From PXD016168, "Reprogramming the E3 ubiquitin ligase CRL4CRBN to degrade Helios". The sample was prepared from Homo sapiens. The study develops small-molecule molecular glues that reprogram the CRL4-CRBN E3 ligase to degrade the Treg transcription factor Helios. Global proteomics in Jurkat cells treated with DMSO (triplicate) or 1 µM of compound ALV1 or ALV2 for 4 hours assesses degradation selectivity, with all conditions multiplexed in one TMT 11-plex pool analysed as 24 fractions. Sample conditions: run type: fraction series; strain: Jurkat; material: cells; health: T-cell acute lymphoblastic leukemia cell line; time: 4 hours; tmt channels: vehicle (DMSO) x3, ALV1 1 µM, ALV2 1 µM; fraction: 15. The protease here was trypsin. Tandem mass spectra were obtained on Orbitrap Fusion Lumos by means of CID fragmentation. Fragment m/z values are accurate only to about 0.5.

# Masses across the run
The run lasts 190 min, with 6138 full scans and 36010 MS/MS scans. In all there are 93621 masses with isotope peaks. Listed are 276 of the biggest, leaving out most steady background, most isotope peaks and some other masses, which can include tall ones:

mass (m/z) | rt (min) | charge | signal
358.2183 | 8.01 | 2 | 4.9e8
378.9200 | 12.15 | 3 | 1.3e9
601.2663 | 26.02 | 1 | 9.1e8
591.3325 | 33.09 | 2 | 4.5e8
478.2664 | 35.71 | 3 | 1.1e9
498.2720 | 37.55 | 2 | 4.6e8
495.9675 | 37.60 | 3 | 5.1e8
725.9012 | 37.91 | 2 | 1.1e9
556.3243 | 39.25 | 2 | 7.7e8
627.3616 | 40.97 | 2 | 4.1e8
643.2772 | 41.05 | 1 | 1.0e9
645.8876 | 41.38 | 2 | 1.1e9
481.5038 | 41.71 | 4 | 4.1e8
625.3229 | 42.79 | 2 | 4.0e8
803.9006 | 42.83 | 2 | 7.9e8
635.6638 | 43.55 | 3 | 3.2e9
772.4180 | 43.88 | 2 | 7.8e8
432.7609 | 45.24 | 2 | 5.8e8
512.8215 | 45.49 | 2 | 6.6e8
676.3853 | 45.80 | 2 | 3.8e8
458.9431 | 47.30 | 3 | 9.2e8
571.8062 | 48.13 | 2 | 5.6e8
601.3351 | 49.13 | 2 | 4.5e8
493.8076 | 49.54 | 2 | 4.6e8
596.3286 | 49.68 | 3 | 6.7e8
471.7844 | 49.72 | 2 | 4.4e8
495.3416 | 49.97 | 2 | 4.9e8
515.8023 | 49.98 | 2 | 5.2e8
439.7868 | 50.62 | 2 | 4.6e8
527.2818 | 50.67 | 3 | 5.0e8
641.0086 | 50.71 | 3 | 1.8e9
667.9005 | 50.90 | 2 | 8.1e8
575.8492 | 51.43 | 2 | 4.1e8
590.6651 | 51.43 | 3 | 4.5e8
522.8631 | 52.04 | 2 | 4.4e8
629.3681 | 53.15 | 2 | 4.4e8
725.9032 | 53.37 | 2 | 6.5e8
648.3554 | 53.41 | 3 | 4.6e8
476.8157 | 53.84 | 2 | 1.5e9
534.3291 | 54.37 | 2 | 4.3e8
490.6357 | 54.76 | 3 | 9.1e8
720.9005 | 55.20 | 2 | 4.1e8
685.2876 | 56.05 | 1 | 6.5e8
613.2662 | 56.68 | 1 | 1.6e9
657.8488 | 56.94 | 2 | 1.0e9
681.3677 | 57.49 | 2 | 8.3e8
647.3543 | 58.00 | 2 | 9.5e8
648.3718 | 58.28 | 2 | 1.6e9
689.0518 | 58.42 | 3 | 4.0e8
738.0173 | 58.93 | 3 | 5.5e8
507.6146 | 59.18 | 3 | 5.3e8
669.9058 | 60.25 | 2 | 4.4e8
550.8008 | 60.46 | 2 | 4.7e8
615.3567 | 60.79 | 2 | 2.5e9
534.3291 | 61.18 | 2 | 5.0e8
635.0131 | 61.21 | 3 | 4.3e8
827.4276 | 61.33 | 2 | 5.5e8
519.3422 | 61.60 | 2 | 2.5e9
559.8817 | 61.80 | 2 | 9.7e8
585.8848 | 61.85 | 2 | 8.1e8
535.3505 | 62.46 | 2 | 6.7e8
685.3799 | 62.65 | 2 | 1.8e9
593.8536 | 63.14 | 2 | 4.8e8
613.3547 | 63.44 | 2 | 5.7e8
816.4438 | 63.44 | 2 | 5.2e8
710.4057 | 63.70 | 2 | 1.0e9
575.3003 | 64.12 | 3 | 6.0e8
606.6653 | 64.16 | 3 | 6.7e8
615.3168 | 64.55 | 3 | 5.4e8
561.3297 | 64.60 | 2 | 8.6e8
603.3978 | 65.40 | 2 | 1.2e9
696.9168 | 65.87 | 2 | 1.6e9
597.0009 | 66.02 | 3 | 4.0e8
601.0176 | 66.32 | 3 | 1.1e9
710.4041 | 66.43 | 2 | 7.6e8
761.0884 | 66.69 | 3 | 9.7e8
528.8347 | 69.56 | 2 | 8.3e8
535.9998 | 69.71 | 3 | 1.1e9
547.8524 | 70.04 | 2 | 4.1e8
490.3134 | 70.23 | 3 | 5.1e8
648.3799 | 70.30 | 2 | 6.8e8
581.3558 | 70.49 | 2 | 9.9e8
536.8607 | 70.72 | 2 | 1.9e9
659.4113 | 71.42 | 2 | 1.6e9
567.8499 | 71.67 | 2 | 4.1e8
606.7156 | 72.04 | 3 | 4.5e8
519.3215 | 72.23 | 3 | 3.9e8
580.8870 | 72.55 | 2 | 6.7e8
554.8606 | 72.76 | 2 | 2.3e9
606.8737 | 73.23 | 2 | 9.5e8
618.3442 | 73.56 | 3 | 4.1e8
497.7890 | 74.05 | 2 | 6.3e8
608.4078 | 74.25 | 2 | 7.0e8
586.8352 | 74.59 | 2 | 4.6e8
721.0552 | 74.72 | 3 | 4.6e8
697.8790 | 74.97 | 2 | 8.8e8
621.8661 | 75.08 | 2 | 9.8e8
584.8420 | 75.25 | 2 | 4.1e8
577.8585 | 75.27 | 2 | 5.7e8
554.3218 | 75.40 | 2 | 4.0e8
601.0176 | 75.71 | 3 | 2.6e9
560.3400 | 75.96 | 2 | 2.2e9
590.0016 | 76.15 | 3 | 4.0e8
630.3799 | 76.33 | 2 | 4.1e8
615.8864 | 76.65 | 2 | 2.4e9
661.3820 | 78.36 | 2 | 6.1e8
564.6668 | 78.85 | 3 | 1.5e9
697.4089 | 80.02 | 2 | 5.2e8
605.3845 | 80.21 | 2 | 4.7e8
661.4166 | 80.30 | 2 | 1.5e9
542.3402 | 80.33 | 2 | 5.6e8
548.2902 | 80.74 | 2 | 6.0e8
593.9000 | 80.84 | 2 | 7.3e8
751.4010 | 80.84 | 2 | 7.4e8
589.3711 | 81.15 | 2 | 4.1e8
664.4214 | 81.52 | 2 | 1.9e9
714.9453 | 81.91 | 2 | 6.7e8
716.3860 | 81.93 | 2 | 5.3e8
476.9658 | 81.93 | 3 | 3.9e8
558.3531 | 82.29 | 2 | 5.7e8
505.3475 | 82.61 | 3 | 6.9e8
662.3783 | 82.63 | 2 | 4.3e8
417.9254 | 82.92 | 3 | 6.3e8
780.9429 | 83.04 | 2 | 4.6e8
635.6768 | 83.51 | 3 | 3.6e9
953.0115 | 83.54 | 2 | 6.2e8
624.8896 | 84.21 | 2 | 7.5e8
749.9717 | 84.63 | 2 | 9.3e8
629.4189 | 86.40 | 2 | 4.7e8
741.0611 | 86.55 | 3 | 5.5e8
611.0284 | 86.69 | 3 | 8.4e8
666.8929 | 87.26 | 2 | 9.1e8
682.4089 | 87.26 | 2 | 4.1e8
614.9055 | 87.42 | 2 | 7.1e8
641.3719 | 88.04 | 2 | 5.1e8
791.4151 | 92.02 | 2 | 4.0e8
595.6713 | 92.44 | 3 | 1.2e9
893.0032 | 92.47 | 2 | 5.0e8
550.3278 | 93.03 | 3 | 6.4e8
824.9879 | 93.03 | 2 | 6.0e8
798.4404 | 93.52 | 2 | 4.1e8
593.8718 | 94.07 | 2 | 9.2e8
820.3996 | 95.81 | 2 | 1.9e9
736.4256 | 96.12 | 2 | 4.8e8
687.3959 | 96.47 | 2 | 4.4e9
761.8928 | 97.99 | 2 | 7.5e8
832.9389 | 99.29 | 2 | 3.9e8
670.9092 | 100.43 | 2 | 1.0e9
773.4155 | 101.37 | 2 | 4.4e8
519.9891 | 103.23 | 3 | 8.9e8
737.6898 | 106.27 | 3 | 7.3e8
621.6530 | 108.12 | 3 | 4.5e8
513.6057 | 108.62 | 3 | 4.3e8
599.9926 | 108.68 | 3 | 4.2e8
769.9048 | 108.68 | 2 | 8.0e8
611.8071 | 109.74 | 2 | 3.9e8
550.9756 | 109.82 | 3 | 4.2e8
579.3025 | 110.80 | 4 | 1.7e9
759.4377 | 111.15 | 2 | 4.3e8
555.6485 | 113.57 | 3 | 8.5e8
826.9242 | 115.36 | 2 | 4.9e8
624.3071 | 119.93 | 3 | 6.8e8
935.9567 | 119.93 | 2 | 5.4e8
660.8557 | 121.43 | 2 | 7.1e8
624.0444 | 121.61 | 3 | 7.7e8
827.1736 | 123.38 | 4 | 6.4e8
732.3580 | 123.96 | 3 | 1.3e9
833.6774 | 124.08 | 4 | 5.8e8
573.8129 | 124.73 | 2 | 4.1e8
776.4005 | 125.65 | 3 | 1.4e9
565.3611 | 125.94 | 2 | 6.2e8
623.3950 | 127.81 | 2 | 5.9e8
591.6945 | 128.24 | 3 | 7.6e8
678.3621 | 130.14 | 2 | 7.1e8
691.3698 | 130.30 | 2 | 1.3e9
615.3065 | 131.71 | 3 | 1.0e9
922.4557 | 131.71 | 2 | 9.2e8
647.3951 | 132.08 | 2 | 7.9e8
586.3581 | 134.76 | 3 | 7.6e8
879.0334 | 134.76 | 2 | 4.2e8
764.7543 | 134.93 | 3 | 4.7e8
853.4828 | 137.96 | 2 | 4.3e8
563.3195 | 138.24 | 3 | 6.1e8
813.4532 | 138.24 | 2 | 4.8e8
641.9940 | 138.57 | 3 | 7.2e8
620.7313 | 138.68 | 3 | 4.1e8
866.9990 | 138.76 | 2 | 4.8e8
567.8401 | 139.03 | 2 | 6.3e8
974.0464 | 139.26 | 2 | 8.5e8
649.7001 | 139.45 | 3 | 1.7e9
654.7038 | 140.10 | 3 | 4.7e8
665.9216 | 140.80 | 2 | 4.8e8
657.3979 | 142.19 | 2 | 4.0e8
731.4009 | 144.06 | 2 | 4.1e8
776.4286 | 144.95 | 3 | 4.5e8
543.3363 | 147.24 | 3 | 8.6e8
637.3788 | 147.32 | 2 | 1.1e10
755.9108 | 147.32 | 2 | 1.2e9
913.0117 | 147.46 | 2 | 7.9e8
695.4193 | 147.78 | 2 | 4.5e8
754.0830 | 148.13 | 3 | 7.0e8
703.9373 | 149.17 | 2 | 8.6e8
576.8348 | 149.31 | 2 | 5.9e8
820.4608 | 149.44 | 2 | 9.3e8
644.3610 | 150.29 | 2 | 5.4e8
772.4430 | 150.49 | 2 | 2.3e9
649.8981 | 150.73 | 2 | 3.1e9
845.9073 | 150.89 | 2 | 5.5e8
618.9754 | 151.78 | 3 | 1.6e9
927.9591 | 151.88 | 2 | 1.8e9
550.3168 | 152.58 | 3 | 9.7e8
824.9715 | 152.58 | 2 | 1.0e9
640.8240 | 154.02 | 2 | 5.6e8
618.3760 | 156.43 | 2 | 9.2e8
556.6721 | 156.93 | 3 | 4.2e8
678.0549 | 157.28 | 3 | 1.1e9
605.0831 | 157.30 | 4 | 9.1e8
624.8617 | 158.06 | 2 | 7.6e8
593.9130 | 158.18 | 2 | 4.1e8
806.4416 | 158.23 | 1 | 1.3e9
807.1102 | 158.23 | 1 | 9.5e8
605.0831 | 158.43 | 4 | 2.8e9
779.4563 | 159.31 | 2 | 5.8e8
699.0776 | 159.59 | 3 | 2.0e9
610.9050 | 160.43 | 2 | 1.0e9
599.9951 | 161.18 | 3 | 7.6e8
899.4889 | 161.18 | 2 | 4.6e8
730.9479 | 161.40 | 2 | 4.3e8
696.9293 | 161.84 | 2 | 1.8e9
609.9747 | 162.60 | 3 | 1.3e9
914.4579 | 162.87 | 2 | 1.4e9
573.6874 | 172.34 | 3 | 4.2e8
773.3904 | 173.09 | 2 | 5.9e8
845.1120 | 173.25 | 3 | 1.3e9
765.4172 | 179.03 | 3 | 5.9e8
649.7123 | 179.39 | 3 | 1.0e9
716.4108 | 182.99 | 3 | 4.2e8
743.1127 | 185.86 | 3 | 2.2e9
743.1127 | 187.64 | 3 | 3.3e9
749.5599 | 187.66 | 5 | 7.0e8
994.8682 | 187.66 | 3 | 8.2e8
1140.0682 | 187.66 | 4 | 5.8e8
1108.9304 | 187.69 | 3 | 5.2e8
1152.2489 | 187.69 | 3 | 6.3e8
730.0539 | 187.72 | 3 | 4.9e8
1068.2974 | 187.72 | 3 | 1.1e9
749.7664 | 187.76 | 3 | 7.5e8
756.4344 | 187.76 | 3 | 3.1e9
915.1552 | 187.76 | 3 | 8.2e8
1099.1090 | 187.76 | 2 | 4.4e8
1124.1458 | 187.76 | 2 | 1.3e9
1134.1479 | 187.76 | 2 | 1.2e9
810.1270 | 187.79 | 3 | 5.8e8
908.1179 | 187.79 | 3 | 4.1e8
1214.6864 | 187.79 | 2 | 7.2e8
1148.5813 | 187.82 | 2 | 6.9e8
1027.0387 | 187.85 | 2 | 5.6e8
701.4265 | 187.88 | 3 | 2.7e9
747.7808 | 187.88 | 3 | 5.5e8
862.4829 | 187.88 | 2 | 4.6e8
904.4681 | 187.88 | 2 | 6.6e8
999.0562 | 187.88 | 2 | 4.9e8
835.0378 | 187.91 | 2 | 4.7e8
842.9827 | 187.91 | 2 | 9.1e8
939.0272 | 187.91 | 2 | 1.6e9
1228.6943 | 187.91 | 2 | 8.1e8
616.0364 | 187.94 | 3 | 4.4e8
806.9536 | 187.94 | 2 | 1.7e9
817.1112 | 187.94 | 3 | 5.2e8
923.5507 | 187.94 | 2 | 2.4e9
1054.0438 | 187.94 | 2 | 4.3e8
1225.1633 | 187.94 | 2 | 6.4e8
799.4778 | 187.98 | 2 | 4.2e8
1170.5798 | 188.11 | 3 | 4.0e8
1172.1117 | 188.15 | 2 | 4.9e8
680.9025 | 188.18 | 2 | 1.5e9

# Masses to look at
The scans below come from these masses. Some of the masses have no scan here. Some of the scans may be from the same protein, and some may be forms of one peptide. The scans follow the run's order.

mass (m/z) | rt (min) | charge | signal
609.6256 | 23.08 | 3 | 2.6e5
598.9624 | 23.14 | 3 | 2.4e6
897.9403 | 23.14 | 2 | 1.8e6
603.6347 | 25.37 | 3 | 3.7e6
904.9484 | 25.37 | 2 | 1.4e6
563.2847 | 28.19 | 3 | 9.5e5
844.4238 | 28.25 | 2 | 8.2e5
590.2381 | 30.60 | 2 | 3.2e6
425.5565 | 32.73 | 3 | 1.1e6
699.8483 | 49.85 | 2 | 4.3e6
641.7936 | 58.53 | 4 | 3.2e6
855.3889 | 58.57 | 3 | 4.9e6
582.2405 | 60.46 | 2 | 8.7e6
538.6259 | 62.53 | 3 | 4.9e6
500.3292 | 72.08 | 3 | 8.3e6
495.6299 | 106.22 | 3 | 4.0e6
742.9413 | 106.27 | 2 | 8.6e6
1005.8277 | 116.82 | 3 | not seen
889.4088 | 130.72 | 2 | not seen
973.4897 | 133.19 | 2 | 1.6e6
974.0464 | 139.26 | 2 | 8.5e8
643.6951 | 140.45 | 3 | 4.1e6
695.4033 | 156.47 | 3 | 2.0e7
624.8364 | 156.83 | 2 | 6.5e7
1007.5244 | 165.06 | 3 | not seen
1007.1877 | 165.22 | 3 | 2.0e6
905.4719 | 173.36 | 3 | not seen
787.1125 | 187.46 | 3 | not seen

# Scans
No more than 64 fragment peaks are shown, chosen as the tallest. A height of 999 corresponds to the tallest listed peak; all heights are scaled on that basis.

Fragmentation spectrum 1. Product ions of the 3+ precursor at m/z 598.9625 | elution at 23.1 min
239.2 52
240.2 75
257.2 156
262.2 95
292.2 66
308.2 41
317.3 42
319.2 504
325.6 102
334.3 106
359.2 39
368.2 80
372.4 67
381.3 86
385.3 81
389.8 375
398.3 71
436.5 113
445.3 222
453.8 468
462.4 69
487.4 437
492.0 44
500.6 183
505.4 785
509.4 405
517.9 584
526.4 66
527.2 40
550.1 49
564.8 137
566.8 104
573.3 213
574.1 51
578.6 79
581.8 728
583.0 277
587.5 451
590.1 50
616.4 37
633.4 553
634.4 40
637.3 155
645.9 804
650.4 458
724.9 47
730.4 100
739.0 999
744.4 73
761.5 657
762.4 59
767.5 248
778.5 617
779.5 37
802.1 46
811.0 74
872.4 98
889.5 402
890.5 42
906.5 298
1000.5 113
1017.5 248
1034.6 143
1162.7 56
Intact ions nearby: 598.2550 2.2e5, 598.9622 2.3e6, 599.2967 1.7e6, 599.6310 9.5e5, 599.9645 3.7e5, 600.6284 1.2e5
Assignments: {"b9^2+": 739.0, "b8^2+": 645.9, "y4": 505.4, "b7^2+": 581.8, "y6": 761.5, "b4": 778.5, "b6^2+": 517.9, "y5": 633.4, "y3": 319.2, "b5^2+": 453.8, "b3": 650.4, "b2": 487.4, "y8^2+": 509.4, "y7": 889.5, "b4^2+": 389.8, "b5": 906.5, "b10^2+": 767.5, "y8": 1017.5, "y7^2+": 445.3, "y9^2+": 573.3, "b6": 1034.6, "y7-H2O^2+": 436.5, "y8-NH3": 1000.5, "y7-NH3": 872.4, "y2": 262.2, "y6^2+": 381.3, "b11^2+": 811.0, "y6-NH3": 744.4, "y6-H2O^2+": 372.4, "y6 13C": 762.4, "b7": 1162.7, "b11-H2O^2+": 802.1, "y7 13C": 890.5, "y5^2+": 317.3, "y5 13C": 634.4, "b1": 359.2, "y5-NH3": 616.4, "b4 13C": 779.5}
Best match: [TMT6plex]-EQYQQQQQWGSR (confidence 99%)
From: Heterogeneous nuclear ribonucleoprotein D0 (HNRNPD, Q14103)

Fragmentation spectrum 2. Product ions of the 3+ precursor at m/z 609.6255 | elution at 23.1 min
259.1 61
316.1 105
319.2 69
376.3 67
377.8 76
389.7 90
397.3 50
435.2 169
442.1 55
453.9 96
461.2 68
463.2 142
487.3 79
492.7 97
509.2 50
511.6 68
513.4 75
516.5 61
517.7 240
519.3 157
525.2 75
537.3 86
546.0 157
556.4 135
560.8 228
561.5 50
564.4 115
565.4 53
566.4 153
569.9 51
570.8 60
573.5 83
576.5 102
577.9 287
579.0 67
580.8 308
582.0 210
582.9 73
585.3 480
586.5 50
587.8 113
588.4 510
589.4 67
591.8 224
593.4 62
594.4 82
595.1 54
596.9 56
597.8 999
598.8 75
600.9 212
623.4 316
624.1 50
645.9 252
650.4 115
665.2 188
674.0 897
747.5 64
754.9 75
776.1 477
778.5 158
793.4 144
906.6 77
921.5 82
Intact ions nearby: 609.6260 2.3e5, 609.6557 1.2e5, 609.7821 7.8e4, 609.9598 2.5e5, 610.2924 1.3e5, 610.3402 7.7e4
Against scan 1, the neutral mass is about 31.99 Da heavier. Shared peaks include that scan's b2, b3, b4, b5, b6^2+, b7^2+, b8^2+ and y3. Moved by the same mass, divided by the ion's charge: scan 1's b9^2+ to 754.9, y4 to 537.3, y5 to 665.2, y6 to 793.4, y6^2+ to 397.3.
Assignments: {"b8^2+": 645.9, "b6^2+": 517.7, "b7^2+": 582.0, "y5": 665.2, "b4": 778.5, "y4-H2O": 519.3, "y6": 793.4, "b3": 650.4, "y4": 537.3, "y7": 921.5, "b2": 487.3, "b5": 906.6, "y8^2+": 525.2, "b9^2+": 754.9, "y3": 319.2, "y7^2+": 461.2, "y6^2+": 397.3}
Best match: [TMT6plex]-EQYQQQQQW[Dioxidation]GSR (confidence 90%)
From: Heterogeneous nuclear ribonucleoprotein D0 (HNRNPD, Q14103)

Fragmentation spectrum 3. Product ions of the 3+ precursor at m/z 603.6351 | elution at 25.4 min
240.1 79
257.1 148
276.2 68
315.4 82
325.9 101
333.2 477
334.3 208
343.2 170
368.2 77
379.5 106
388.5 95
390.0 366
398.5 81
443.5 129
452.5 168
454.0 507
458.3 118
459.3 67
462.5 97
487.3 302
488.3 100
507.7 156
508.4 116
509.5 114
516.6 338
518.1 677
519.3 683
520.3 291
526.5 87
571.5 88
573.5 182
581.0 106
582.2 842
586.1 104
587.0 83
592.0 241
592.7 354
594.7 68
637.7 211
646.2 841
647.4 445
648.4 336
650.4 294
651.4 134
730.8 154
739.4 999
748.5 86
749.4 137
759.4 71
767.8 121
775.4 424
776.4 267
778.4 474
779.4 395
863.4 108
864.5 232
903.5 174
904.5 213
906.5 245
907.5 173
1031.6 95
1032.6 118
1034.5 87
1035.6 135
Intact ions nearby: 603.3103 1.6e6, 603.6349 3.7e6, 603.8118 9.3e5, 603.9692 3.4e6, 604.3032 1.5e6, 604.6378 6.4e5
Compared with scan 1, the neutral mass is about 14.02 Da heavier. Shared peaks include scan 1's b2, b3, b4, b5, b6, b6^2+, b7^2+ and b8^2+. Moved by the same mass: scan 1's y2 to 276.2, y3 to 333.2, y4 to 519.3, y5 to 647.4, y6 to 775.4.
Assignments: {"b7^2+": 582.2, "b8^2+": 646.2, "y4": 519.3, "b6^2+": 518.1, "y3": 333.2, "b4": 778.4, "y5": 647.4, "y6": 775.4, "y8^2+": 516.6, "b2": 487.3, "b3": 650.4, "y4 13C": 520.3, "y6 13C": 776.4, "b5": 906.5, "y7": 903.5, "b5 13C": 907.5, "y7^2+": 452.5, "b3 13C": 651.4, "b2 13C": 488.3, "y6^2+": 388.5, "y8": 1031.6, "b6": 1034.5, "y2": 276.2}
Best match: [TMT6plex]-EQYQQQQQWGSR[Methyl] (confidence 85%)
From: Heterogeneous nuclear ribonucleoprotein D0 (HNRNPD, Q14103)

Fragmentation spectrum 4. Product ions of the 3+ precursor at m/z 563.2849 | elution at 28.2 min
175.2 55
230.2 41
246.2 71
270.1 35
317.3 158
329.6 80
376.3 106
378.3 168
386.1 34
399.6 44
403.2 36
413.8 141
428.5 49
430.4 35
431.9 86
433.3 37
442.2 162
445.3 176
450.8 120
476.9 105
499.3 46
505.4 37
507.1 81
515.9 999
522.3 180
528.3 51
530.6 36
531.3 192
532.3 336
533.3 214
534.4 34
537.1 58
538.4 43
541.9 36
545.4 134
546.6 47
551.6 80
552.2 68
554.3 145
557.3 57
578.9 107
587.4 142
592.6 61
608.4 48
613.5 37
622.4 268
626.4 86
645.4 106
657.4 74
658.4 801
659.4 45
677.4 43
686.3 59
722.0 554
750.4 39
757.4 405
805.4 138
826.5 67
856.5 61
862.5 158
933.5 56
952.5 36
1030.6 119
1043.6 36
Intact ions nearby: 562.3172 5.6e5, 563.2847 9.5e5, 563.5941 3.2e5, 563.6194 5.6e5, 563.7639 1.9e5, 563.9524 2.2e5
Assignments: {"y10^2+": 515.9, "b5": 658.4, "b13^2+": 722.0, "b14^2+": 757.4, "y5": 532.3, "b11^2+": 622.4, "b9^2+": 522.3, "y4": 445.3, "b6^2+": 378.3, "b8^2+": 442.2, "y3": 317.3, "y8": 862.5, "b4": 587.4, "b7^2+": 413.8, "y7": 805.4, "y10": 1030.6, "b10^2+": 578.9, "y6": 645.4, "y8^2+": 431.9, "y11^2+": 551.6, "y2": 246.2, "b7": 826.5, "y9": 933.5, "y1": 175.2, "b5 13C": 659.4, "b12-H2O^2+": 677.4, "b11-H2O^2+": 613.5, "b8-H2O^2+": 433.3, "b9": 1043.6, "y7^2+": 403.2}
Best match: [TMT6plex]-AGNDAPAGC[Carbamidomethyl]LSQAAR (confidence 99%)
From: Tumor necrosis factor alpha-induced protein 3 (TNFAIP3, P21580)

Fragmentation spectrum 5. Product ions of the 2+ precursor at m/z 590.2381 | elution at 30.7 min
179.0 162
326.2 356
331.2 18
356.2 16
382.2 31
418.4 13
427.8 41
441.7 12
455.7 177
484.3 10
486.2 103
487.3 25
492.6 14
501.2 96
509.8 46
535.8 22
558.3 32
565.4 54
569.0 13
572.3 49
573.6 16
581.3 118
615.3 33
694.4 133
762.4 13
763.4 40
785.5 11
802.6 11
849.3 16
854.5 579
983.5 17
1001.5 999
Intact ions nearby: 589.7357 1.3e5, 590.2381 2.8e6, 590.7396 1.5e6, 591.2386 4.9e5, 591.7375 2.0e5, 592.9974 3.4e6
Assignments: {"b6": 1001.5, "b5": 854.5, "y2": 326.2, "y1": 179.0, "b4": 694.4, "precursor-H2O^2+": 581.3, "y3": 486.2, "b3": 565.4, "y4": 615.3, "y3 13C": 487.3, "b6-H2O": 983.5, "b2": 418.4}
Best match: [TMT6plex]-TSM[Oxidation]EC[Carbamidomethyl]FC[Carbamidomethyl] (confidence 99%)
From: COMM domain-containing protein 7 (COMMD7, Q86VX2)

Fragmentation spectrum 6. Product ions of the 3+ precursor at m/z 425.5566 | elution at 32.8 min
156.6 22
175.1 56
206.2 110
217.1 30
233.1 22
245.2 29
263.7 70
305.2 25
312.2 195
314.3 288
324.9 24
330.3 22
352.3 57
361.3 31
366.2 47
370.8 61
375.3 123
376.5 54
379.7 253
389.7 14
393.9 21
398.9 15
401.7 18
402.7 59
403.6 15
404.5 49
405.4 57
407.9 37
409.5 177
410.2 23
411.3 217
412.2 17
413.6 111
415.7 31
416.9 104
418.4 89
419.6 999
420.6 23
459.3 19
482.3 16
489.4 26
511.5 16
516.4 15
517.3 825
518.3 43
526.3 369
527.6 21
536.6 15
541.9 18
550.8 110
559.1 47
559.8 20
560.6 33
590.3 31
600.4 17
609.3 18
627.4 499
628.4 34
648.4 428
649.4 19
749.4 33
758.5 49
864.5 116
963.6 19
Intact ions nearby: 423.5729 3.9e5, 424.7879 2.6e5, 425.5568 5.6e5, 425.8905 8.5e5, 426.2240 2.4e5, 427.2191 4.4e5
Assignments: {"precursor-H2O^3+": 419.6, "b3": 517.3, "y5": 627.4, "b4": 648.4, "y4": 526.3, "y5^2+": 314.3, "y6^2+": 379.7, "y3": 411.3, "y2": 312.2, "b5^2+": 375.3, "b6": 864.5, "b8^2+": 550.8, "y3^2+": 206.2, "b2": 418.4, "y4^2+": 263.7, "y1": 175.1, "y6": 758.5, "b5-H2O^2+": 366.2, "b3 13C": 518.3, "y5 13C": 628.4, "b5": 749.4, "b1": 361.3, "a3": 489.4, "b4^2+": 324.9, "y2^2+": 156.6, "b7": 963.6, "b4 13C": 649.4, "y3 13C": 412.2}
Best match: [TMT6plex]-MGVMTDVHR (confidence 99%)
From: Non-structural maintenance of chromosomes element 1 homolog (NSMCE1, Q8WV22)

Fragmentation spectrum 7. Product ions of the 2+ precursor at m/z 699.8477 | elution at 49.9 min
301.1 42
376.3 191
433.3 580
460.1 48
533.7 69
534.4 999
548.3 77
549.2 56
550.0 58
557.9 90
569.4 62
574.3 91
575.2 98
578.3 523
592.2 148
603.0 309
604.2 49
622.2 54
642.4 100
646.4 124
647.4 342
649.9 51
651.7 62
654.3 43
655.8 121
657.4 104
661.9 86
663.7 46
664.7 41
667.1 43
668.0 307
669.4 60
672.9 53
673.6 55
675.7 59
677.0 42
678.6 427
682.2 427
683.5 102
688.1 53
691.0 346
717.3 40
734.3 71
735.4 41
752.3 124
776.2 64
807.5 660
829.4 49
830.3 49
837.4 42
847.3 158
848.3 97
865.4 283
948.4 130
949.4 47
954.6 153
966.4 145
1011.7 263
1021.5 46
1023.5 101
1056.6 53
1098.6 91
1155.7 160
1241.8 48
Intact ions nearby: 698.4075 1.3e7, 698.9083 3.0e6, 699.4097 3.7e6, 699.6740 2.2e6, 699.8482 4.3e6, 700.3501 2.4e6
Assignments: {"y3": 534.4, "y5": 807.5, "y2": 433.3, "y9^2+": 578.3, "precursor-H2O^2+": 691.0, "y4": 647.4, "b8": 865.4, "y7": 1011.7, "y1": 376.3, "y9": 1155.7, "b8-H2O": 847.3, "y6": 954.6, "b6": 592.2, "b9": 966.4, "b9-H2O": 948.4, "b7": 752.3, "b10": 1023.5, "y10^2+": 642.4, "b6-NH3": 575.2, "y8": 1098.6, "b6-H2O": 574.3, "b7-H2O": 734.3, "y8^2+": 550.0, "b3": 301.1, "a8": 837.4}
Best match: DQGSGFC[Carbamidomethyl]ITGK[TMT6plex] (confidence 99%)
From: HBS1-like protein (HBS1L, Q9Y450)

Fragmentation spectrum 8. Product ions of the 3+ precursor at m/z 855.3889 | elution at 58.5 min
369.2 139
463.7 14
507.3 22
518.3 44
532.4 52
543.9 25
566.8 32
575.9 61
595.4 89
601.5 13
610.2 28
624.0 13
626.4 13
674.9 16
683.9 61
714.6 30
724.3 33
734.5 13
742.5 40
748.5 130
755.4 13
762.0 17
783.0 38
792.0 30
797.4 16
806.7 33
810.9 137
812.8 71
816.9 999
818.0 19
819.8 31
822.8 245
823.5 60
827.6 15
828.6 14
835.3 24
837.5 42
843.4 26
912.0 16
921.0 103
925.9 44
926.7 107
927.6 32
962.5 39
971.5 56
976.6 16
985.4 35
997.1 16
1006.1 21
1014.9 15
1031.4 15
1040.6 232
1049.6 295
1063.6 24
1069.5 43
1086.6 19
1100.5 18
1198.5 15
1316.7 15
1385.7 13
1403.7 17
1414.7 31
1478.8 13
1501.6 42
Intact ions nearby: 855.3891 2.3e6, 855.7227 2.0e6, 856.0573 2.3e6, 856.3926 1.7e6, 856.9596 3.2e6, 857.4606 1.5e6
Assignments: {"b17-H3PO4^2+": 1049.6, "precursor-H3PO4^3+": 822.8, "y3": 369.2, "y14-H2O^2+": 810.9, "b11^2+": 748.5, "b6": 926.7, "b14^2+": 921.0, "b3": 595.4, "b10^2+": 683.9, "b7^2+": 532.4, "y4-H2O": 518.3, "y9": 1069.5, "y13": 1501.6, "b5-H2O": 837.5, "b4": 742.5, "b15-H2O^2+": 962.5, "b12-H2O^2+": 783.0, "y17^2+": 985.4, "y6": 724.3, "b6 13C": 927.6, "y12": 1414.7, "y14^2+": 819.8, "b12^2+": 792.0, "y7-H2O": 835.3, "b7": 1063.6, "b16-H2O^2+": 1006.1, "y10-H3PO4": 1100.5, "y13-H3PO4": 1403.7, "y12-H3PO4": 1316.7, "y10": 1198.5, "y7-H3PO4": 755.4}
Best match: [TMT6plex]-LHDFLAHSSEESEETSS[Phospho]PPR (confidence 85%); else [TMT6plex]-LHDFLAHSSEESEET[Phospho]SSPPR (confidence 5%)
From: Transcriptional regulator ATRX (ATRX, P46100)

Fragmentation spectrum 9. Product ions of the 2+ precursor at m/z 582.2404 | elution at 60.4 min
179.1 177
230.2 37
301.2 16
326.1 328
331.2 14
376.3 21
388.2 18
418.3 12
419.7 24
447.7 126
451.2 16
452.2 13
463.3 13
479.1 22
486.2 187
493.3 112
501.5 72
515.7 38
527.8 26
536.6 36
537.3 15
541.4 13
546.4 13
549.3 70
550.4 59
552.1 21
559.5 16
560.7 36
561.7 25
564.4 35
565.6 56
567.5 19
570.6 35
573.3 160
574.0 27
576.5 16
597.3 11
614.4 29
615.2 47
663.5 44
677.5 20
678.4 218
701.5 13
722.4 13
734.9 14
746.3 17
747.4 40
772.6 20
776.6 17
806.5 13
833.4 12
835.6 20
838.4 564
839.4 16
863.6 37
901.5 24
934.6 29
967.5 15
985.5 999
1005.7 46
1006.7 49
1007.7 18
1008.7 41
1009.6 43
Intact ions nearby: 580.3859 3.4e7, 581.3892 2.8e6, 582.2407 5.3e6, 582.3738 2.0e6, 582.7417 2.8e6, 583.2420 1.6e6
Against scan 5, this peptide measures about 16.00 Da lighter. Recurring here: that scan's y1, y2, y3 and y4. Shifted by that mass: that scan's b3 to 549.3, b4 to 678.4, b5 to 838.4, b6 to 985.5.
Assignments: {"b6": 985.5, "b5": 838.4, "y2": 326.1, "b4": 678.4, "y3": 486.2, "y1": 179.1, "precursor-H2O^2+": 573.3, "b3": 549.3, "y4": 615.2, "b5 13C": 839.4}
Best match: [TMT6plex]-TSMEC[Carbamidomethyl]FC[Carbamidomethyl] (confidence 99%)
From: COMM domain-containing protein 7 (COMMD7, Q86VX2)

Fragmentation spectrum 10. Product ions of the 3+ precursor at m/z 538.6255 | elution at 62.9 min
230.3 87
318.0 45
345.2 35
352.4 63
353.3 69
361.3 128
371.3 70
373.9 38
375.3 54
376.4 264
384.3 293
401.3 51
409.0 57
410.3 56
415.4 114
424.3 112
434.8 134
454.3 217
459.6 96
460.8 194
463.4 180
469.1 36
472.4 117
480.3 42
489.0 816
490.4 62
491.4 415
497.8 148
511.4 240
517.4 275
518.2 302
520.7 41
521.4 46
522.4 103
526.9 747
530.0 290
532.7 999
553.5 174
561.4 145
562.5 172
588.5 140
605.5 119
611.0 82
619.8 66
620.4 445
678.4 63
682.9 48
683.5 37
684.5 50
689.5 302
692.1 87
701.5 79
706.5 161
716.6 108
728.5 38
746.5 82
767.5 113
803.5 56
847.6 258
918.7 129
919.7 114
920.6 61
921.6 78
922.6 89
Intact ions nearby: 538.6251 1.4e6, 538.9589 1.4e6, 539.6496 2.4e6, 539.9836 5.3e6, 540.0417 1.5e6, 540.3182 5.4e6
Assignments: {"precursor-H2O^3+": 532.7, "b7-H2O^2+": 489.0, "y3": 620.4, "y2": 491.4, "b4": 689.5, "y4^2+": 384.3, "y1": 376.4, "b6": 847.6, "y6^2+": 463.4, "b8-H2O^2+": 553.5, "b8^2+": 562.5, "b7^2+": 497.8, "b3": 561.4, "y5^2+": 434.8, "b2-H2O": 472.4, "b6-H2O^2+": 415.4, "y4": 767.5, "b6^2+": 424.3, "b5": 746.5, "b2": 490.4, "b5^2+": 373.9, "b5-H2O": 728.5}
Best match: [TMT6plex]-FLAQGTM[Oxidation]EDK[TMT6plex] (confidence 99%)
From: Transcriptional regulator ATRX (ATRX, P46100)

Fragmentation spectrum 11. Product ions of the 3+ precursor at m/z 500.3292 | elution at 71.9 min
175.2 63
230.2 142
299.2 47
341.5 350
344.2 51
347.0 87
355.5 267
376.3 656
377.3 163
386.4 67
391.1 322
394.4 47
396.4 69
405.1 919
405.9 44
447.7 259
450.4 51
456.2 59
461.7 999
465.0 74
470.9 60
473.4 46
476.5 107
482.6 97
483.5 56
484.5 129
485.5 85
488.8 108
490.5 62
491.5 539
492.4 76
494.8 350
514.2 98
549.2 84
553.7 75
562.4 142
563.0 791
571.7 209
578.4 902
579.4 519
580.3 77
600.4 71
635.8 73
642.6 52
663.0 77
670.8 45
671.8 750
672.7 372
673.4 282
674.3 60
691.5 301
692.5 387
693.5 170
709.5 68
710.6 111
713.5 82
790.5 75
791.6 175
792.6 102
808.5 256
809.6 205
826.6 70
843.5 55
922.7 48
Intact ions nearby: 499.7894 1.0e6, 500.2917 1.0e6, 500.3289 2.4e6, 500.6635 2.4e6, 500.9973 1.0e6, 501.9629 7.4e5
Assignments: {"b6^2+": 461.7, "b5^2+": 405.1, "y3": 578.4, "y1": 376.3, "y2": 491.5, "precursor-H2O^3+": 494.8, "y4": 691.5, "y4-H2O": 673.4, "b4^2+": 355.5, "b5": 808.5, "b5-NH3": 791.6, "y1 13C": 377.3, "b8^2+": 562.4, "b5-NH3 13C": 792.6, "y2 13C": 492.4, "y5": 790.5, "b4": 709.5, "b1": 386.4, "y4-H2O 13C": 674.3, "y2-H2O": 473.4}
Best match: [TMT6plex]-RPIIVISDK[TMT6plex] (confidence 99%)
From: Tumor necrosis factor alpha-induced protein 3 (TNFAIP3, P21580)

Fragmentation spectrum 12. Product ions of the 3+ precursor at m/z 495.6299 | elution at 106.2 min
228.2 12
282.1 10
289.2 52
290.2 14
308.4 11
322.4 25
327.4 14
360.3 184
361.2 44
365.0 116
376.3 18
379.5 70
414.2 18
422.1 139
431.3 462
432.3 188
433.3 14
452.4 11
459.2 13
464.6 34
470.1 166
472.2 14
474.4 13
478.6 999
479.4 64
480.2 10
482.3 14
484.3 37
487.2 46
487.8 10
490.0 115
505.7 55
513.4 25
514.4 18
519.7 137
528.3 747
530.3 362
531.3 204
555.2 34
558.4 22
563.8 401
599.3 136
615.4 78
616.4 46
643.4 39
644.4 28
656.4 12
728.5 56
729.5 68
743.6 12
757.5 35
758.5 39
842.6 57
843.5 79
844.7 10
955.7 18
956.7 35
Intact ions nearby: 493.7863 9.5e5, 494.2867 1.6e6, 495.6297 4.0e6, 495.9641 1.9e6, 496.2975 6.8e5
Assignments: {"b8^2+": 478.6, "b9^2+": 528.3, "y4": 431.3, "b10^2+": 563.8, "y5": 530.3, "y4 13C": 432.3, "y3": 360.3, "b7^2+": 422.1, "b11^2+": 599.3, "b6^2+": 365.0, "precursor-H2O^3+": 490.0, "b5": 615.4, "y7^2+": 379.5, "b7": 842.6, "b6": 728.5, "y2": 289.2, "y3 13C": 361.2, "y6": 643.4, "y7": 757.5, "y9^2+": 464.6, "y6^2+": 322.4, "y5-NH3": 513.4, "b4": 558.4}
Best match: [TMT6plex]-AGSLGINLVAANR (confidence 99%)
From: Transcriptional regulator ATRX (ATRX, P46100)

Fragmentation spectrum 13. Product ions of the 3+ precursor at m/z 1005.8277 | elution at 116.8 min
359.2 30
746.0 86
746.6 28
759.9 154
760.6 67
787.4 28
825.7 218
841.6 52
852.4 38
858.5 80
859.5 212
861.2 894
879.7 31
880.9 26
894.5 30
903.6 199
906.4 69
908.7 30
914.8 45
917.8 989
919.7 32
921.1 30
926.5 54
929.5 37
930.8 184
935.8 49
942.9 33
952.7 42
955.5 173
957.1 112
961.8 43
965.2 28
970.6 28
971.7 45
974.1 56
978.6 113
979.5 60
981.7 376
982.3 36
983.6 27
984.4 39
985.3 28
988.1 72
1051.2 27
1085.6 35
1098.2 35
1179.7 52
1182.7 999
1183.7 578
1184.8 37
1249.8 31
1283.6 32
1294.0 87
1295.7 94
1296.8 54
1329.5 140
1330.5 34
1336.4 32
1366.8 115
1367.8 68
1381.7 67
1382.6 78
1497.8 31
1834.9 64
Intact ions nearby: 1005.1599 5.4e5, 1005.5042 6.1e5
Assignments: {"y12": 1182.7, "b15^2+": 917.8, "b14^2+": 861.2, "y12 13C": 1183.7, "b13^2+": 825.7, "b12^2+": 759.9, "y26^2+ or b24^2+": 1329.5, "y14": 1366.8, "b16-H2O^2+": 957.1, "y13": 1295.7, "b23^2+": 1294.0, "y14 13C": 1367.8, "b11": 1381.7, "y13 13C": 1296.8, "b9": 1179.7, "y9": 971.7, "y11": 1085.6, "y15": 1497.8, "y19^2+": 983.6}
Best match: [TMT6plex]-ETGFVESAESDHMAIPGGNQSVLAPSR (confidence 99%)
From: Germinal-center associated nuclear protein (MCM3AP, O60318)

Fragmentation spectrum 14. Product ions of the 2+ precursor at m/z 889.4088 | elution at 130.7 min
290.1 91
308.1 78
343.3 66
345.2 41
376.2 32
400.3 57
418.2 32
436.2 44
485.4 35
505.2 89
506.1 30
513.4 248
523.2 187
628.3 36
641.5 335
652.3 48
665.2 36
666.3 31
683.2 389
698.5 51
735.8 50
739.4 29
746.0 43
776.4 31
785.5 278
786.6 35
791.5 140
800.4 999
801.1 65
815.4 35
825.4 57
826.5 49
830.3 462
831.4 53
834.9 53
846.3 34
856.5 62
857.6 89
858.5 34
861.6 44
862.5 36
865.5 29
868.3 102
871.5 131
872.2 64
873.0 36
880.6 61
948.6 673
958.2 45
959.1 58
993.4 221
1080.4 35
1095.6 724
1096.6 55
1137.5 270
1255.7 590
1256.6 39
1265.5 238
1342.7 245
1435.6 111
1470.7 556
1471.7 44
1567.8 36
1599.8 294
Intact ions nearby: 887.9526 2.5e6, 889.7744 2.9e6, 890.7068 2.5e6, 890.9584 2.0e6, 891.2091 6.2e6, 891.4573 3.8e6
Assignments: {"b8": 1095.6, "b7": 948.6, "b9": 1255.7, "b11": 1470.7, "y6": 830.3, "y5": 683.2, "b4": 641.5, "b12": 1599.8, "b6": 785.5, "y9": 1137.5, "b3": 513.4, "b10": 1342.7, "y10": 1265.5, "y7": 993.4, "y4": 523.2, "y12": 1435.6, "y2-H2O": 290.1, "y4-H2O": 505.2, "y2": 308.1, "b1": 343.3, "precursor-H2O^2+": 880.6, "b2": 400.3, "b8 13C": 1096.6, "y6 13C": 831.4, "b5": 698.5, "y3": 436.2, "b11 13C": 1471.7, "b9 13C": 1256.6, "y5-H2O": 665.2, "a3": 485.4, "y8": 1080.4, "b6 13C": 786.6, "y3-H2O": 418.2}
Best match: [TMT6plex]-LGIQGSYFC[Carbamidomethyl]SQEC[Carbamidomethyl] (confidence 99%)
From: Methionine aminopeptidase 1 (METAP1, P53582)

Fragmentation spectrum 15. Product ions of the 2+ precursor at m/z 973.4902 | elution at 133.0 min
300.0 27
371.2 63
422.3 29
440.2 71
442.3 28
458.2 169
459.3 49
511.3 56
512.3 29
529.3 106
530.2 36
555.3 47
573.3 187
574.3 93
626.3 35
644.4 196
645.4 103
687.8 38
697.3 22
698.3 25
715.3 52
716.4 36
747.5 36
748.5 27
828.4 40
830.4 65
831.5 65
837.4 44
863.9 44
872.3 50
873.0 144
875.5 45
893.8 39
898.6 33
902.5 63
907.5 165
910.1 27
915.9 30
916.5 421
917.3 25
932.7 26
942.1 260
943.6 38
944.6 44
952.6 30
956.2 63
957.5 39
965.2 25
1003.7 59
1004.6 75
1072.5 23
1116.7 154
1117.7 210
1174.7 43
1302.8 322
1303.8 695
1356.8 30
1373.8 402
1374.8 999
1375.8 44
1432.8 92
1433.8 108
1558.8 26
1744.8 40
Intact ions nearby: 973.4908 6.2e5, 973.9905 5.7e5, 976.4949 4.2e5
Assignments: {"b10": 1373.8, "b9": 1302.8, "y7": 644.4, "y6": 573.3, "y5-H2O": 458.2, "b7": 1116.7, "y7 13C": 645.4, "y6 13C": 574.3, "y9": 830.4, "y4-H2O": 371.2, "b6": 1003.7, "y6-H2O": 555.3, "b5": 875.5, "y10": 943.6, "b4": 747.5, "y7-H2O": 626.3, "b10-NH3": 1356.8}
Best match: [TMT6plex]-LEFQQQLGEAPSDASP (confidence 90%)
From: Bublin coiled-coil protein (BBLN, Q9BUW7)

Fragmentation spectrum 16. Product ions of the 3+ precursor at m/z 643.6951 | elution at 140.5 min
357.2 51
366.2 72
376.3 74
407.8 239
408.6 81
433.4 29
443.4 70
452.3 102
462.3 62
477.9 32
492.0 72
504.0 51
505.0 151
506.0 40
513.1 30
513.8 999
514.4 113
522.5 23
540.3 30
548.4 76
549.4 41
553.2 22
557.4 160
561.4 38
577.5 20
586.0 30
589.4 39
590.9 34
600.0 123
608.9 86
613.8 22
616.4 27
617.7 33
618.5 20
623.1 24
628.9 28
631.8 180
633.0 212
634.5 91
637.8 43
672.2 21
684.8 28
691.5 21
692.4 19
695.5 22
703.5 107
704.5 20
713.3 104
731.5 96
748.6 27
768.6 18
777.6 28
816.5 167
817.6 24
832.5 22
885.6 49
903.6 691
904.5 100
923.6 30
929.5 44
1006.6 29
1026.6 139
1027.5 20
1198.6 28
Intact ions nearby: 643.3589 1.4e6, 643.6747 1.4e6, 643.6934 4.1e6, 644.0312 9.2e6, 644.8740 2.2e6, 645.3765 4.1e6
Assignments: {"y7^2+": 513.8, "b7": 903.6, "b6": 816.5, "y8^2+": 557.4, "y7-H2O^2+": 505.0, "y7": 1026.6, "b10^2+": 600.0, "b5": 703.5, "b12^2+": 713.3, "b7^2+": 452.3, "b7 13C": 904.5, "y4": 731.5, "y3": 634.5, "y1": 376.3, "a2": 462.3, "b7-H2O": 885.6, "y6": 929.5, "b3": 589.4, "a3": 561.4, "b13^2+": 777.6, "b10": 1198.6, "y3-H2O": 616.4, "b6 13C": 817.6, "y5": 832.5, "y9^2+": 613.8, "b5 13C": 704.5, "a4": 618.5, "y7 13C": 1027.5}
Best match: [TMT6plex]-IFVGGLSPD[Dehydrated]TPEEK[TMT6plex] (confidence 75%); else [TMT6plex]-IFVGGLSPDT[Dehydrated]PEEK[TMT6plex] (confidence 10%)
From: Heterogeneous nuclear ribonucleoprotein D0 (HNRNPD, Q14103)

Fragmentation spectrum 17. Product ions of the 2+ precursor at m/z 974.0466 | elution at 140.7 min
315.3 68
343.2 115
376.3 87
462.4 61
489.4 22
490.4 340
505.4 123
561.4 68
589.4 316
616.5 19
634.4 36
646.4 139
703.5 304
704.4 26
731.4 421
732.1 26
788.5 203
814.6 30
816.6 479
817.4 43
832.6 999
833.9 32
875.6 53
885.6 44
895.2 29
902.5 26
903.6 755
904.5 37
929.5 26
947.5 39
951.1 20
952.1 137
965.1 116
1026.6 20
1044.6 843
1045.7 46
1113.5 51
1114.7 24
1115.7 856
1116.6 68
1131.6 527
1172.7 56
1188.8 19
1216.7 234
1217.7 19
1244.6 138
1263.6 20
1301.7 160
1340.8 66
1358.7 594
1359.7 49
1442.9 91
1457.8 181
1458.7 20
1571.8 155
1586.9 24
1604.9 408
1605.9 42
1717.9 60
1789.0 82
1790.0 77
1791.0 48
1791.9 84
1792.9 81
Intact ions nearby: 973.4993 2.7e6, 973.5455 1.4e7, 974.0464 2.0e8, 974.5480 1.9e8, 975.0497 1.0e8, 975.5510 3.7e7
Assignments: {"y5": 832.6, "b9": 1115.7, "y7": 1044.6, "b7": 903.6, "y11": 1358.7, "y8": 1131.6, "b6": 816.6, "y4": 731.4, "y13": 1604.9, "b2": 490.4, "b3": 589.4, "b5": 703.5, "b10": 1216.7, "a6": 788.5, "y12": 1457.8, "y10": 1301.7, "b13": 1571.8, "b4": 646.4, "y9": 1244.6, "y2": 505.4, "precursor-H2O^2+": 965.1, "b1": 343.2, "b12": 1442.9, "y1": 376.3, "a1": 315.3, "a3": 561.4, "b9 13C": 1116.6, "y11-H2O": 1340.8, "a2": 462.4, "a7": 875.6, "y8-H2O": 1113.5, "y11 13C": 1359.7, "y7 13C": 1045.7, "b7-H2O": 885.6, "b6 13C": 817.4, "y13 13C": 1605.9, "y6": 947.5, "b7 13C": 904.5, "y3": 634.4, "y5-H2O": 814.6, "y6-H2O": 929.5, "b5 13C": 704.4, "y13-H2O": 1586.9, "y12 13C": 1458.7, "y7-H2O": 1026.6, "a10": 1188.8, "b10 13C": 1217.7, "y3-H2O": 616.5}
Best match: [TMT6plex]-IFVGGLSPDTPEEK[TMT6plex] (confidence 99%)
From: Heterogeneous nuclear ribonucleoprotein D0 (HNRNPD, Q14103)

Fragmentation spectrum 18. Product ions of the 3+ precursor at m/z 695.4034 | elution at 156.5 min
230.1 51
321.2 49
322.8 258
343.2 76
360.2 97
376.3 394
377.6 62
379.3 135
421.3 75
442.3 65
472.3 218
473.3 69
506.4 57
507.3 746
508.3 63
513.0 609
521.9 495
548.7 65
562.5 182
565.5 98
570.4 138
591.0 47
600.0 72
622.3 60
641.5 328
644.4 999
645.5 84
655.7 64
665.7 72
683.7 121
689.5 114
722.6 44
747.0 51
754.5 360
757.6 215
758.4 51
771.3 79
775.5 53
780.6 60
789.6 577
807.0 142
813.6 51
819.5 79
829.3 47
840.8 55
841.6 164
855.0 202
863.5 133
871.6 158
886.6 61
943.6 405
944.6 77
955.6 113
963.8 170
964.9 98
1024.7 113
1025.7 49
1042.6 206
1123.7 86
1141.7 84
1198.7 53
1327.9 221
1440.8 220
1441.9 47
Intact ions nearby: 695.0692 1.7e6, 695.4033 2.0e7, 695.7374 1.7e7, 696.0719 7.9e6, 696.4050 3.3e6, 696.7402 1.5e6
Assignments: {"y3": 644.4, "y2": 507.3, "b8-H2O^2+ or y7-H2O^2+": 513.0, "b13^2+": 789.6, "y7^2+ or b8^2+": 521.9, "y6": 943.6, "y1": 376.3, "b5": 754.5, "b4": 641.5, "y3^2+": 322.8, "b11": 1327.9, "b12": 1440.8, "y6^2+": 472.3, "y4": 757.6, "y7 or b8": 1042.6, "b14^2+": 855.0, "b9-H2O^2+": 562.5, "b6": 841.6, "y14^2+": 871.6, "b3": 570.4, "y4^2+": 379.3, "precursor-H2O^3+": 689.5, "b7": 955.6, "b8-H2O or y7-H2O": 1024.7, "y8^2+": 565.5, "b9-H2O": 1123.7, "b9": 1141.7, "y3 13C": 645.5, "y6 13C": 944.6, "b1": 343.2, "b10^2+": 600.0, "b2": 442.3, "y2 13C": 508.3, "y5": 886.6, "y9^2+": 622.3, "b13-H2O^2+": 780.6, "b10": 1198.7, "y4 13C": 758.4, "b10-H2O^2+": 591.0, "b12 13C": 1441.9, "y11^2+": 722.6}
Best match: [TMT6plex]-IVQALSNSVGEIHMK[TMT6plex] (confidence 99%)
From: Amyloid-beta A4 precursor protein-binding family A member 2 (APBA2, Q99767)

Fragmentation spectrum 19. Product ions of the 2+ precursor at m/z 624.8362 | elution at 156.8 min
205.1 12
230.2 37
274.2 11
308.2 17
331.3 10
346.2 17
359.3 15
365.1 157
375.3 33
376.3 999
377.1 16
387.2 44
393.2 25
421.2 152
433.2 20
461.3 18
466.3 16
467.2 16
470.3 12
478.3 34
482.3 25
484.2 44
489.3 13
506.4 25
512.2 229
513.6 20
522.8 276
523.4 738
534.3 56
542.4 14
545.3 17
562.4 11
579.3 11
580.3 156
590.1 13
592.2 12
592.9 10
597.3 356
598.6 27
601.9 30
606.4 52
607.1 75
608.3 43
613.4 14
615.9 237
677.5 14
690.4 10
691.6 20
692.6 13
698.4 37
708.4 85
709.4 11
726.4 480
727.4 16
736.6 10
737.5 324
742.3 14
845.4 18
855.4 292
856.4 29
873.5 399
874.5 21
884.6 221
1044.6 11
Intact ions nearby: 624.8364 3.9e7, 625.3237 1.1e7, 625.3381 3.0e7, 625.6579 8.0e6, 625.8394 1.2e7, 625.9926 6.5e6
Assignments: {"y1": 376.3, "y2": 523.4, "b6": 726.4, "b7": 873.5, "a5": 597.3, "y4": 737.5, "b7-H2O": 855.4, "y6^2+": 522.8, "precursor-H2O^2+": 615.9, "b4": 512.2, "y5": 884.6, "b3": 365.1, "b6-H2O": 708.4, "y3-H2O": 606.4, "a4": 484.2, "b5-NH3": 608.3, "a6": 698.4, "y2-NH3": 506.4, "b7 13C": 874.5, "b6 13C": 727.4, "y1 13C": 377.1, "b6-H2O 13C": 709.4}
Best match: GFC[Carbamidomethyl]FITFK[TMT6plex] (confidence 98%)
From: Heterogeneous nuclear ribonucleoprotein D0 (HNRNPD, Q14103)

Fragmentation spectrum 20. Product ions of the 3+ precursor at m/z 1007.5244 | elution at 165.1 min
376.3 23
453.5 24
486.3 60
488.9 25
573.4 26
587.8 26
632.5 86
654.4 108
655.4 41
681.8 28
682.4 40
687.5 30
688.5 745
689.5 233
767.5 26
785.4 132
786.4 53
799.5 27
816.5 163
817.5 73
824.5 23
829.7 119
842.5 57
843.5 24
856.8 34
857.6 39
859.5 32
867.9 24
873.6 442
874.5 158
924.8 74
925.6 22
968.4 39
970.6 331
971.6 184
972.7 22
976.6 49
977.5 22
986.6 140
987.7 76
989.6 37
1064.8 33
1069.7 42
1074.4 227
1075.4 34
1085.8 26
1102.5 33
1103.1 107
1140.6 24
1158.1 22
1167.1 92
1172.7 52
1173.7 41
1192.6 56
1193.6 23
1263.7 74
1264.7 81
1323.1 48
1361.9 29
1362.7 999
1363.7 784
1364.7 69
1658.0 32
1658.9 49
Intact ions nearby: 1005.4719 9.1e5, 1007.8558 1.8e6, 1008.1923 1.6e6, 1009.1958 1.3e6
Assignments: {"b11": 1362.7, "b11 13C": 1363.7, "y4": 688.5, "y6": 873.6, "y4 13C": 689.5, "b19^2+": 1074.4, "y5": 816.5, "y6 13C": 874.5, "y7": 986.6, "y14^2+": 829.7, "b10^2+": 632.5, "y7 13C": 987.7, "b10": 1263.7, "y5 13C": 817.5, "b9": 1192.6, "y9": 1172.7, "b7": 976.6, "y9 13C": 1173.7, "y14": 1658.0, "y5-NH3": 799.5, "y8": 1085.8, "y3-H2O": 573.4, "b15^2+": 867.9, "b9 13C": 1193.6, "y1": 376.3, "b7 13C": 977.5}
Best match: [TMT6plex]-AEAM[Oxidation]QEASEAVPSGMLSVLGQPQSK[TMT6plex] at M+1 (confidence 85%)
From: Malonyl-CoA-acyl carrier protein transacylase, mitochondrial (MCAT, Q8IVS2)

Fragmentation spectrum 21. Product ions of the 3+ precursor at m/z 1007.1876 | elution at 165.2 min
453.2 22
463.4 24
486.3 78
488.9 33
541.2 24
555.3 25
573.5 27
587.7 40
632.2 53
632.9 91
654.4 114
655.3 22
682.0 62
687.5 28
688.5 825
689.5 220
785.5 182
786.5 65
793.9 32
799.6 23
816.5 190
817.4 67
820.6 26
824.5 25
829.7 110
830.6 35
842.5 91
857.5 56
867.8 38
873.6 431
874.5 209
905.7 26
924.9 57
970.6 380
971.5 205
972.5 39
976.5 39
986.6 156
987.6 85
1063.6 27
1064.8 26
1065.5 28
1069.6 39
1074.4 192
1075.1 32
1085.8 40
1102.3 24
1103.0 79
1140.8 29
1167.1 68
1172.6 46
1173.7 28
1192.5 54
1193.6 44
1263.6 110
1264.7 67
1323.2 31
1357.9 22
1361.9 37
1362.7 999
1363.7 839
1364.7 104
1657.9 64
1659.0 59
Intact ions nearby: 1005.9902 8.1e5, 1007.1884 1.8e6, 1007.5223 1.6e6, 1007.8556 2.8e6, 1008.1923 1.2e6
Assignments: {"b11": 1362.7, "b11 13C": 1363.7, "y4": 688.5, "y6": 873.6, "y4 13C": 689.5, "y6 13C": 874.5, "b19^2+": 1074.4, "y5": 816.5, "y7": 986.6, "b10": 1263.6, "y14^2+": 829.7, "y7 13C": 987.6, "b10 13C": 1264.7, "y5 13C": 817.4, "y14": 1657.9, "y14 13C": 1659.0, "b9": 1192.5, "y9": 1172.6, "b9 13C": 1193.6, "y8": 1085.8, "b7": 976.5, "y9 13C": 1173.7, "b8": 1063.6, "y3-H2O": 573.5, "y2": 463.4, "y5-NH3": 799.6}
Best match: [TMT6plex]-AEAM[Oxidation]QEASEAVPSGMLSVLGQPQSK[TMT6plex] (confidence 99%)
From: Malonyl-CoA-acyl carrier protein transacylase, mitochondrial (MCAT, Q8IVS2)

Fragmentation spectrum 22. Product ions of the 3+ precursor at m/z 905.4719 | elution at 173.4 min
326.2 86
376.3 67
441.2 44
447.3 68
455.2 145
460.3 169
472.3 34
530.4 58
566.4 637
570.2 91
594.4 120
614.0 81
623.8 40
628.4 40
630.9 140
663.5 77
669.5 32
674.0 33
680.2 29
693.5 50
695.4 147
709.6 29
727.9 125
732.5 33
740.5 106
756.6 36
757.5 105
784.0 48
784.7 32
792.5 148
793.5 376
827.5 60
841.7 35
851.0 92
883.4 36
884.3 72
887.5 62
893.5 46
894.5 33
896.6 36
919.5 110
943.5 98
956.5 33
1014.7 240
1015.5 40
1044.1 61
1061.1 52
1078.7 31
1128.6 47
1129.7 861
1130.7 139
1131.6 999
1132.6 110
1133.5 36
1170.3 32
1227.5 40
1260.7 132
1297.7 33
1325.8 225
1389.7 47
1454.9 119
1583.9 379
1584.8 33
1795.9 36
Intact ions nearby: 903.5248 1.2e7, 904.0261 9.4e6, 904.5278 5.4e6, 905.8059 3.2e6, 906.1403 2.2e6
Assignments: {"y8": 1131.6, "b8": 1129.7, "y8^2+": 566.4, "b12": 1583.9, "y12^2+": 793.5, "b7": 1014.7, "b10": 1325.8, "y6^2+": 460.3, "b12^2+": 792.5, "y10^2+": 695.4, "y9^2+": 630.9, "b8 13C": 1130.7, "y9": 1260.7, "b11^2+": 727.9, "y3": 594.4, "b11": 1454.9, "y6": 919.5, "y8 13C": 1132.6, "b5-NH3": 740.5, "b5": 757.5, "b6": 943.5, "y13^2+": 851.0, "b9^2+": 614.0, "b10^2+": 663.5, "y2": 447.3, "y1": 376.3, "y16^2+": 1044.1, "b17^2+": 1061.1, "y4": 693.5, "y10": 1389.7, "b7 13C": 1015.5, "b4": 628.4, "b14": 1795.9, "b12 13C": 1584.8, "b19^2+": 1170.3}
Best match: [TMT6plex]-VVTVEWADPVEEPDPEVM[Oxidation]AK[TMT6plex] (confidence 99%)
From: Heterogeneous nuclear ribonucleoprotein R (HNRNPR, O43390)

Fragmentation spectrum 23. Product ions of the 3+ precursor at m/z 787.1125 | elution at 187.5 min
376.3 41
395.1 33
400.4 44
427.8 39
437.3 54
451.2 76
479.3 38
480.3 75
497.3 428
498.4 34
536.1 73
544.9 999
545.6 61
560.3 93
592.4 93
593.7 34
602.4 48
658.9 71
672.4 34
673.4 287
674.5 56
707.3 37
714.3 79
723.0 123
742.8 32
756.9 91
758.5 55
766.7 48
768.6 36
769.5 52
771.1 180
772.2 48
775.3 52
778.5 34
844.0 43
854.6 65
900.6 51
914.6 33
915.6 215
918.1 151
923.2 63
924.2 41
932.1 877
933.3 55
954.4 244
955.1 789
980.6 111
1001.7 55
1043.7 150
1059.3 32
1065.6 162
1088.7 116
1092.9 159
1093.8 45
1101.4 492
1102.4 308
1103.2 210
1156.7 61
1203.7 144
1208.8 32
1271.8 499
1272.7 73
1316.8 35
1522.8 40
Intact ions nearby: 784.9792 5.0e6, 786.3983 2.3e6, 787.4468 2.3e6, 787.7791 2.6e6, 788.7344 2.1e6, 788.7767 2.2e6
Assignments: {"y7^2+": 544.9, "b12^2+": 932.1, "b9": 1271.8, "y4": 497.3, "b4": 673.4, "b6": 915.6, "b15^2+": 1092.9, "b7": 1043.7, "y8": 1203.7, "y10^2+": 723.0, "y7": 1088.7, "y14^2+ or b13^2+": 980.6, "b3": 560.3, "y4-NH3": 480.3, "b9 13C": 1272.7, "y9^2+": 658.9, "y5": 854.6, "b8": 1156.7, "b4 13C": 674.5, "y6": 1001.7, "a5": 758.5, "y13^2+": 900.6, "y8^2+": 602.4, "y12^2+": 844.0, "y5^2+": 427.8, "y4-H2O": 479.3, "y9": 1316.8, "y11-H2O^2+": 778.5, "y4 13C": 498.4}
Best match: [TMT6plex]-GLC[Carbamidomethyl]LLEQIDSFK[TMT6plex]PPQR (confidence 99%)
From: HBS1-like protein (HBS1L, Q9Y450)

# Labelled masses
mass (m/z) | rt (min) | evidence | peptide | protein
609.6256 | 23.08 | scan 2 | [TMT6plex]-EQYQQQQQW[Dioxidation]GSR | HNRNPD
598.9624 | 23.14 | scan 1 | [TMT6plex]-EQYQQQQQWGSR | HNRNPD
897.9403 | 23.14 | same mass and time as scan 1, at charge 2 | [TMT6plex]-EQYQQQQQWGSR | HNRNPD
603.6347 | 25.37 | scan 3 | [TMT6plex]-EQYQQQQQWGSR[Methyl] | HNRNPD
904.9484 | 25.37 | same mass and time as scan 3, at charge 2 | [TMT6plex]-EQYQQQQQWGSR[Methyl] | HNRNPD
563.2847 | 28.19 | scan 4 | [TMT6plex]-AGNDAPAGC[Carbamidomethyl]LSQAAR | TNFAIP3
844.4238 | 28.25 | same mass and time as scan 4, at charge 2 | [TMT6plex]-AGNDAPAGC[Carbamidomethyl]LSQAAR | TNFAIP3
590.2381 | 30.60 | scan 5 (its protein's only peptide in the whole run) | [TMT6plex]-TSM[Oxidation]EC[Carbamidomethyl]FC[Carbamidomethyl] | COMMD7 (rests on one peptide)
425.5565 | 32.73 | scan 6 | [TMT6plex]-MGVMTDVHR | NSMCE1
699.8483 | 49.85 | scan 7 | DQGSGFC[Carbamidomethyl]ITGK[TMT6plex] | HBS1L
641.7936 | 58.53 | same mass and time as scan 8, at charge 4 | [TMT6plex]-LHDFLAHSSEESEETSS[Phospho]PPR (site uncertain) | ATRX
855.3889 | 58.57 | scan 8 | [TMT6plex]-LHDFLAHSSEESEETSS[Phospho]PPR (site uncertain) | ATRX
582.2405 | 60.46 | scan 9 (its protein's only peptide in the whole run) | [TMT6plex]-TSMEC[Carbamidomethyl]FC[Carbamidomethyl] | COMMD7 (rests on one peptide)
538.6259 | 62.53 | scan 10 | [TMT6plex]-FLAQGTM[Oxidation]EDK[TMT6plex] | ATRX
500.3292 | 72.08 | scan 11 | [TMT6plex]-RPIIVISDK[TMT6plex] | TNFAIP3
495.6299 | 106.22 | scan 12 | [TMT6plex]-AGSLGINLVAANR | ATRX
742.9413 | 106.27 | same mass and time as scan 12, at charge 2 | [TMT6plex]-AGSLGINLVAANR | ATRX
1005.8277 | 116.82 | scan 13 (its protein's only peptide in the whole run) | [TMT6plex]-ETGFVESAESDHMAIPGGNQSVLAPSR | MCM3AP (rests on one peptide)
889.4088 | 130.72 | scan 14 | [TMT6plex]-LGIQGSYFC[Carbamidomethyl]SQEC[Carbamidomethyl] | METAP1
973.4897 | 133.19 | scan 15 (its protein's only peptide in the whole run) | [TMT6plex]-LEFQQQLGEAPSDASP | BBLN (rests on one peptide)
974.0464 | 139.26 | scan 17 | [TMT6plex]-IFVGGLSPDTPEEK[TMT6plex] | HNRNPD
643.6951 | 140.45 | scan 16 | [TMT6plex]-IFVGGLSPD[Dehydrated]TPEEK[TMT6plex] (site uncertain) | HNRNPD
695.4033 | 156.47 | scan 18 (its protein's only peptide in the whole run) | [TMT6plex]-IVQALSNSVGEIHMK[TMT6plex] | APBA2 (rests on one peptide)
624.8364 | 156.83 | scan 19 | GFC[Carbamidomethyl]FITFK[TMT6plex] | HNRNPD
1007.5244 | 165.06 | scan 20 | [TMT6plex]-AEAM[Oxidation]QEASEAVPSGMLSVLGQPQSK[TMT6plex] at M+1 | MCAT
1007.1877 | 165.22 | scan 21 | [TMT6plex]-AEAM[Oxidation]QEASEAVPSGMLSVLGQPQSK[TMT6plex] | MCAT
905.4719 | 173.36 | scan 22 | [TMT6plex]-VVTVEWADPVEEPDPEVM[Oxidation]AK[TMT6plex] | HNRNPR
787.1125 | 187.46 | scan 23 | [TMT6plex]-GLC[Carbamidomethyl]LLEQIDSFK[TMT6plex]PPQR | HBS1L

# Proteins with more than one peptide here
- Scans 1, 2, 3, 16, 17 and 19: 3 peptides of Heterogeneous nuclear ribonucleoprotein D0 (HNRNPD, Q14103). These scans cover residues 184-197, 224-231 and 261-272 of its 355 residues.
- Scans 4 and 11: 2 peptides of Tumor necrosis factor alpha-induced protein 3 (TNFAIP3, P21580). These scans cover residues 205-213 and 582-596 of its 790 residues.
- Scans 7 and 23: 2 peptides of HBS1-like protein (HBS1L, Q9Y450). These scans cover residues 467-482 and 498-508 of its 684 residues.
- Scans 8, 10 and 12: 3 peptides of Transcriptional regulator ATRX (ATRX, P46100). These scans cover residues 18-37, 2119-2131 and 2165-2174 of its 2492 residues.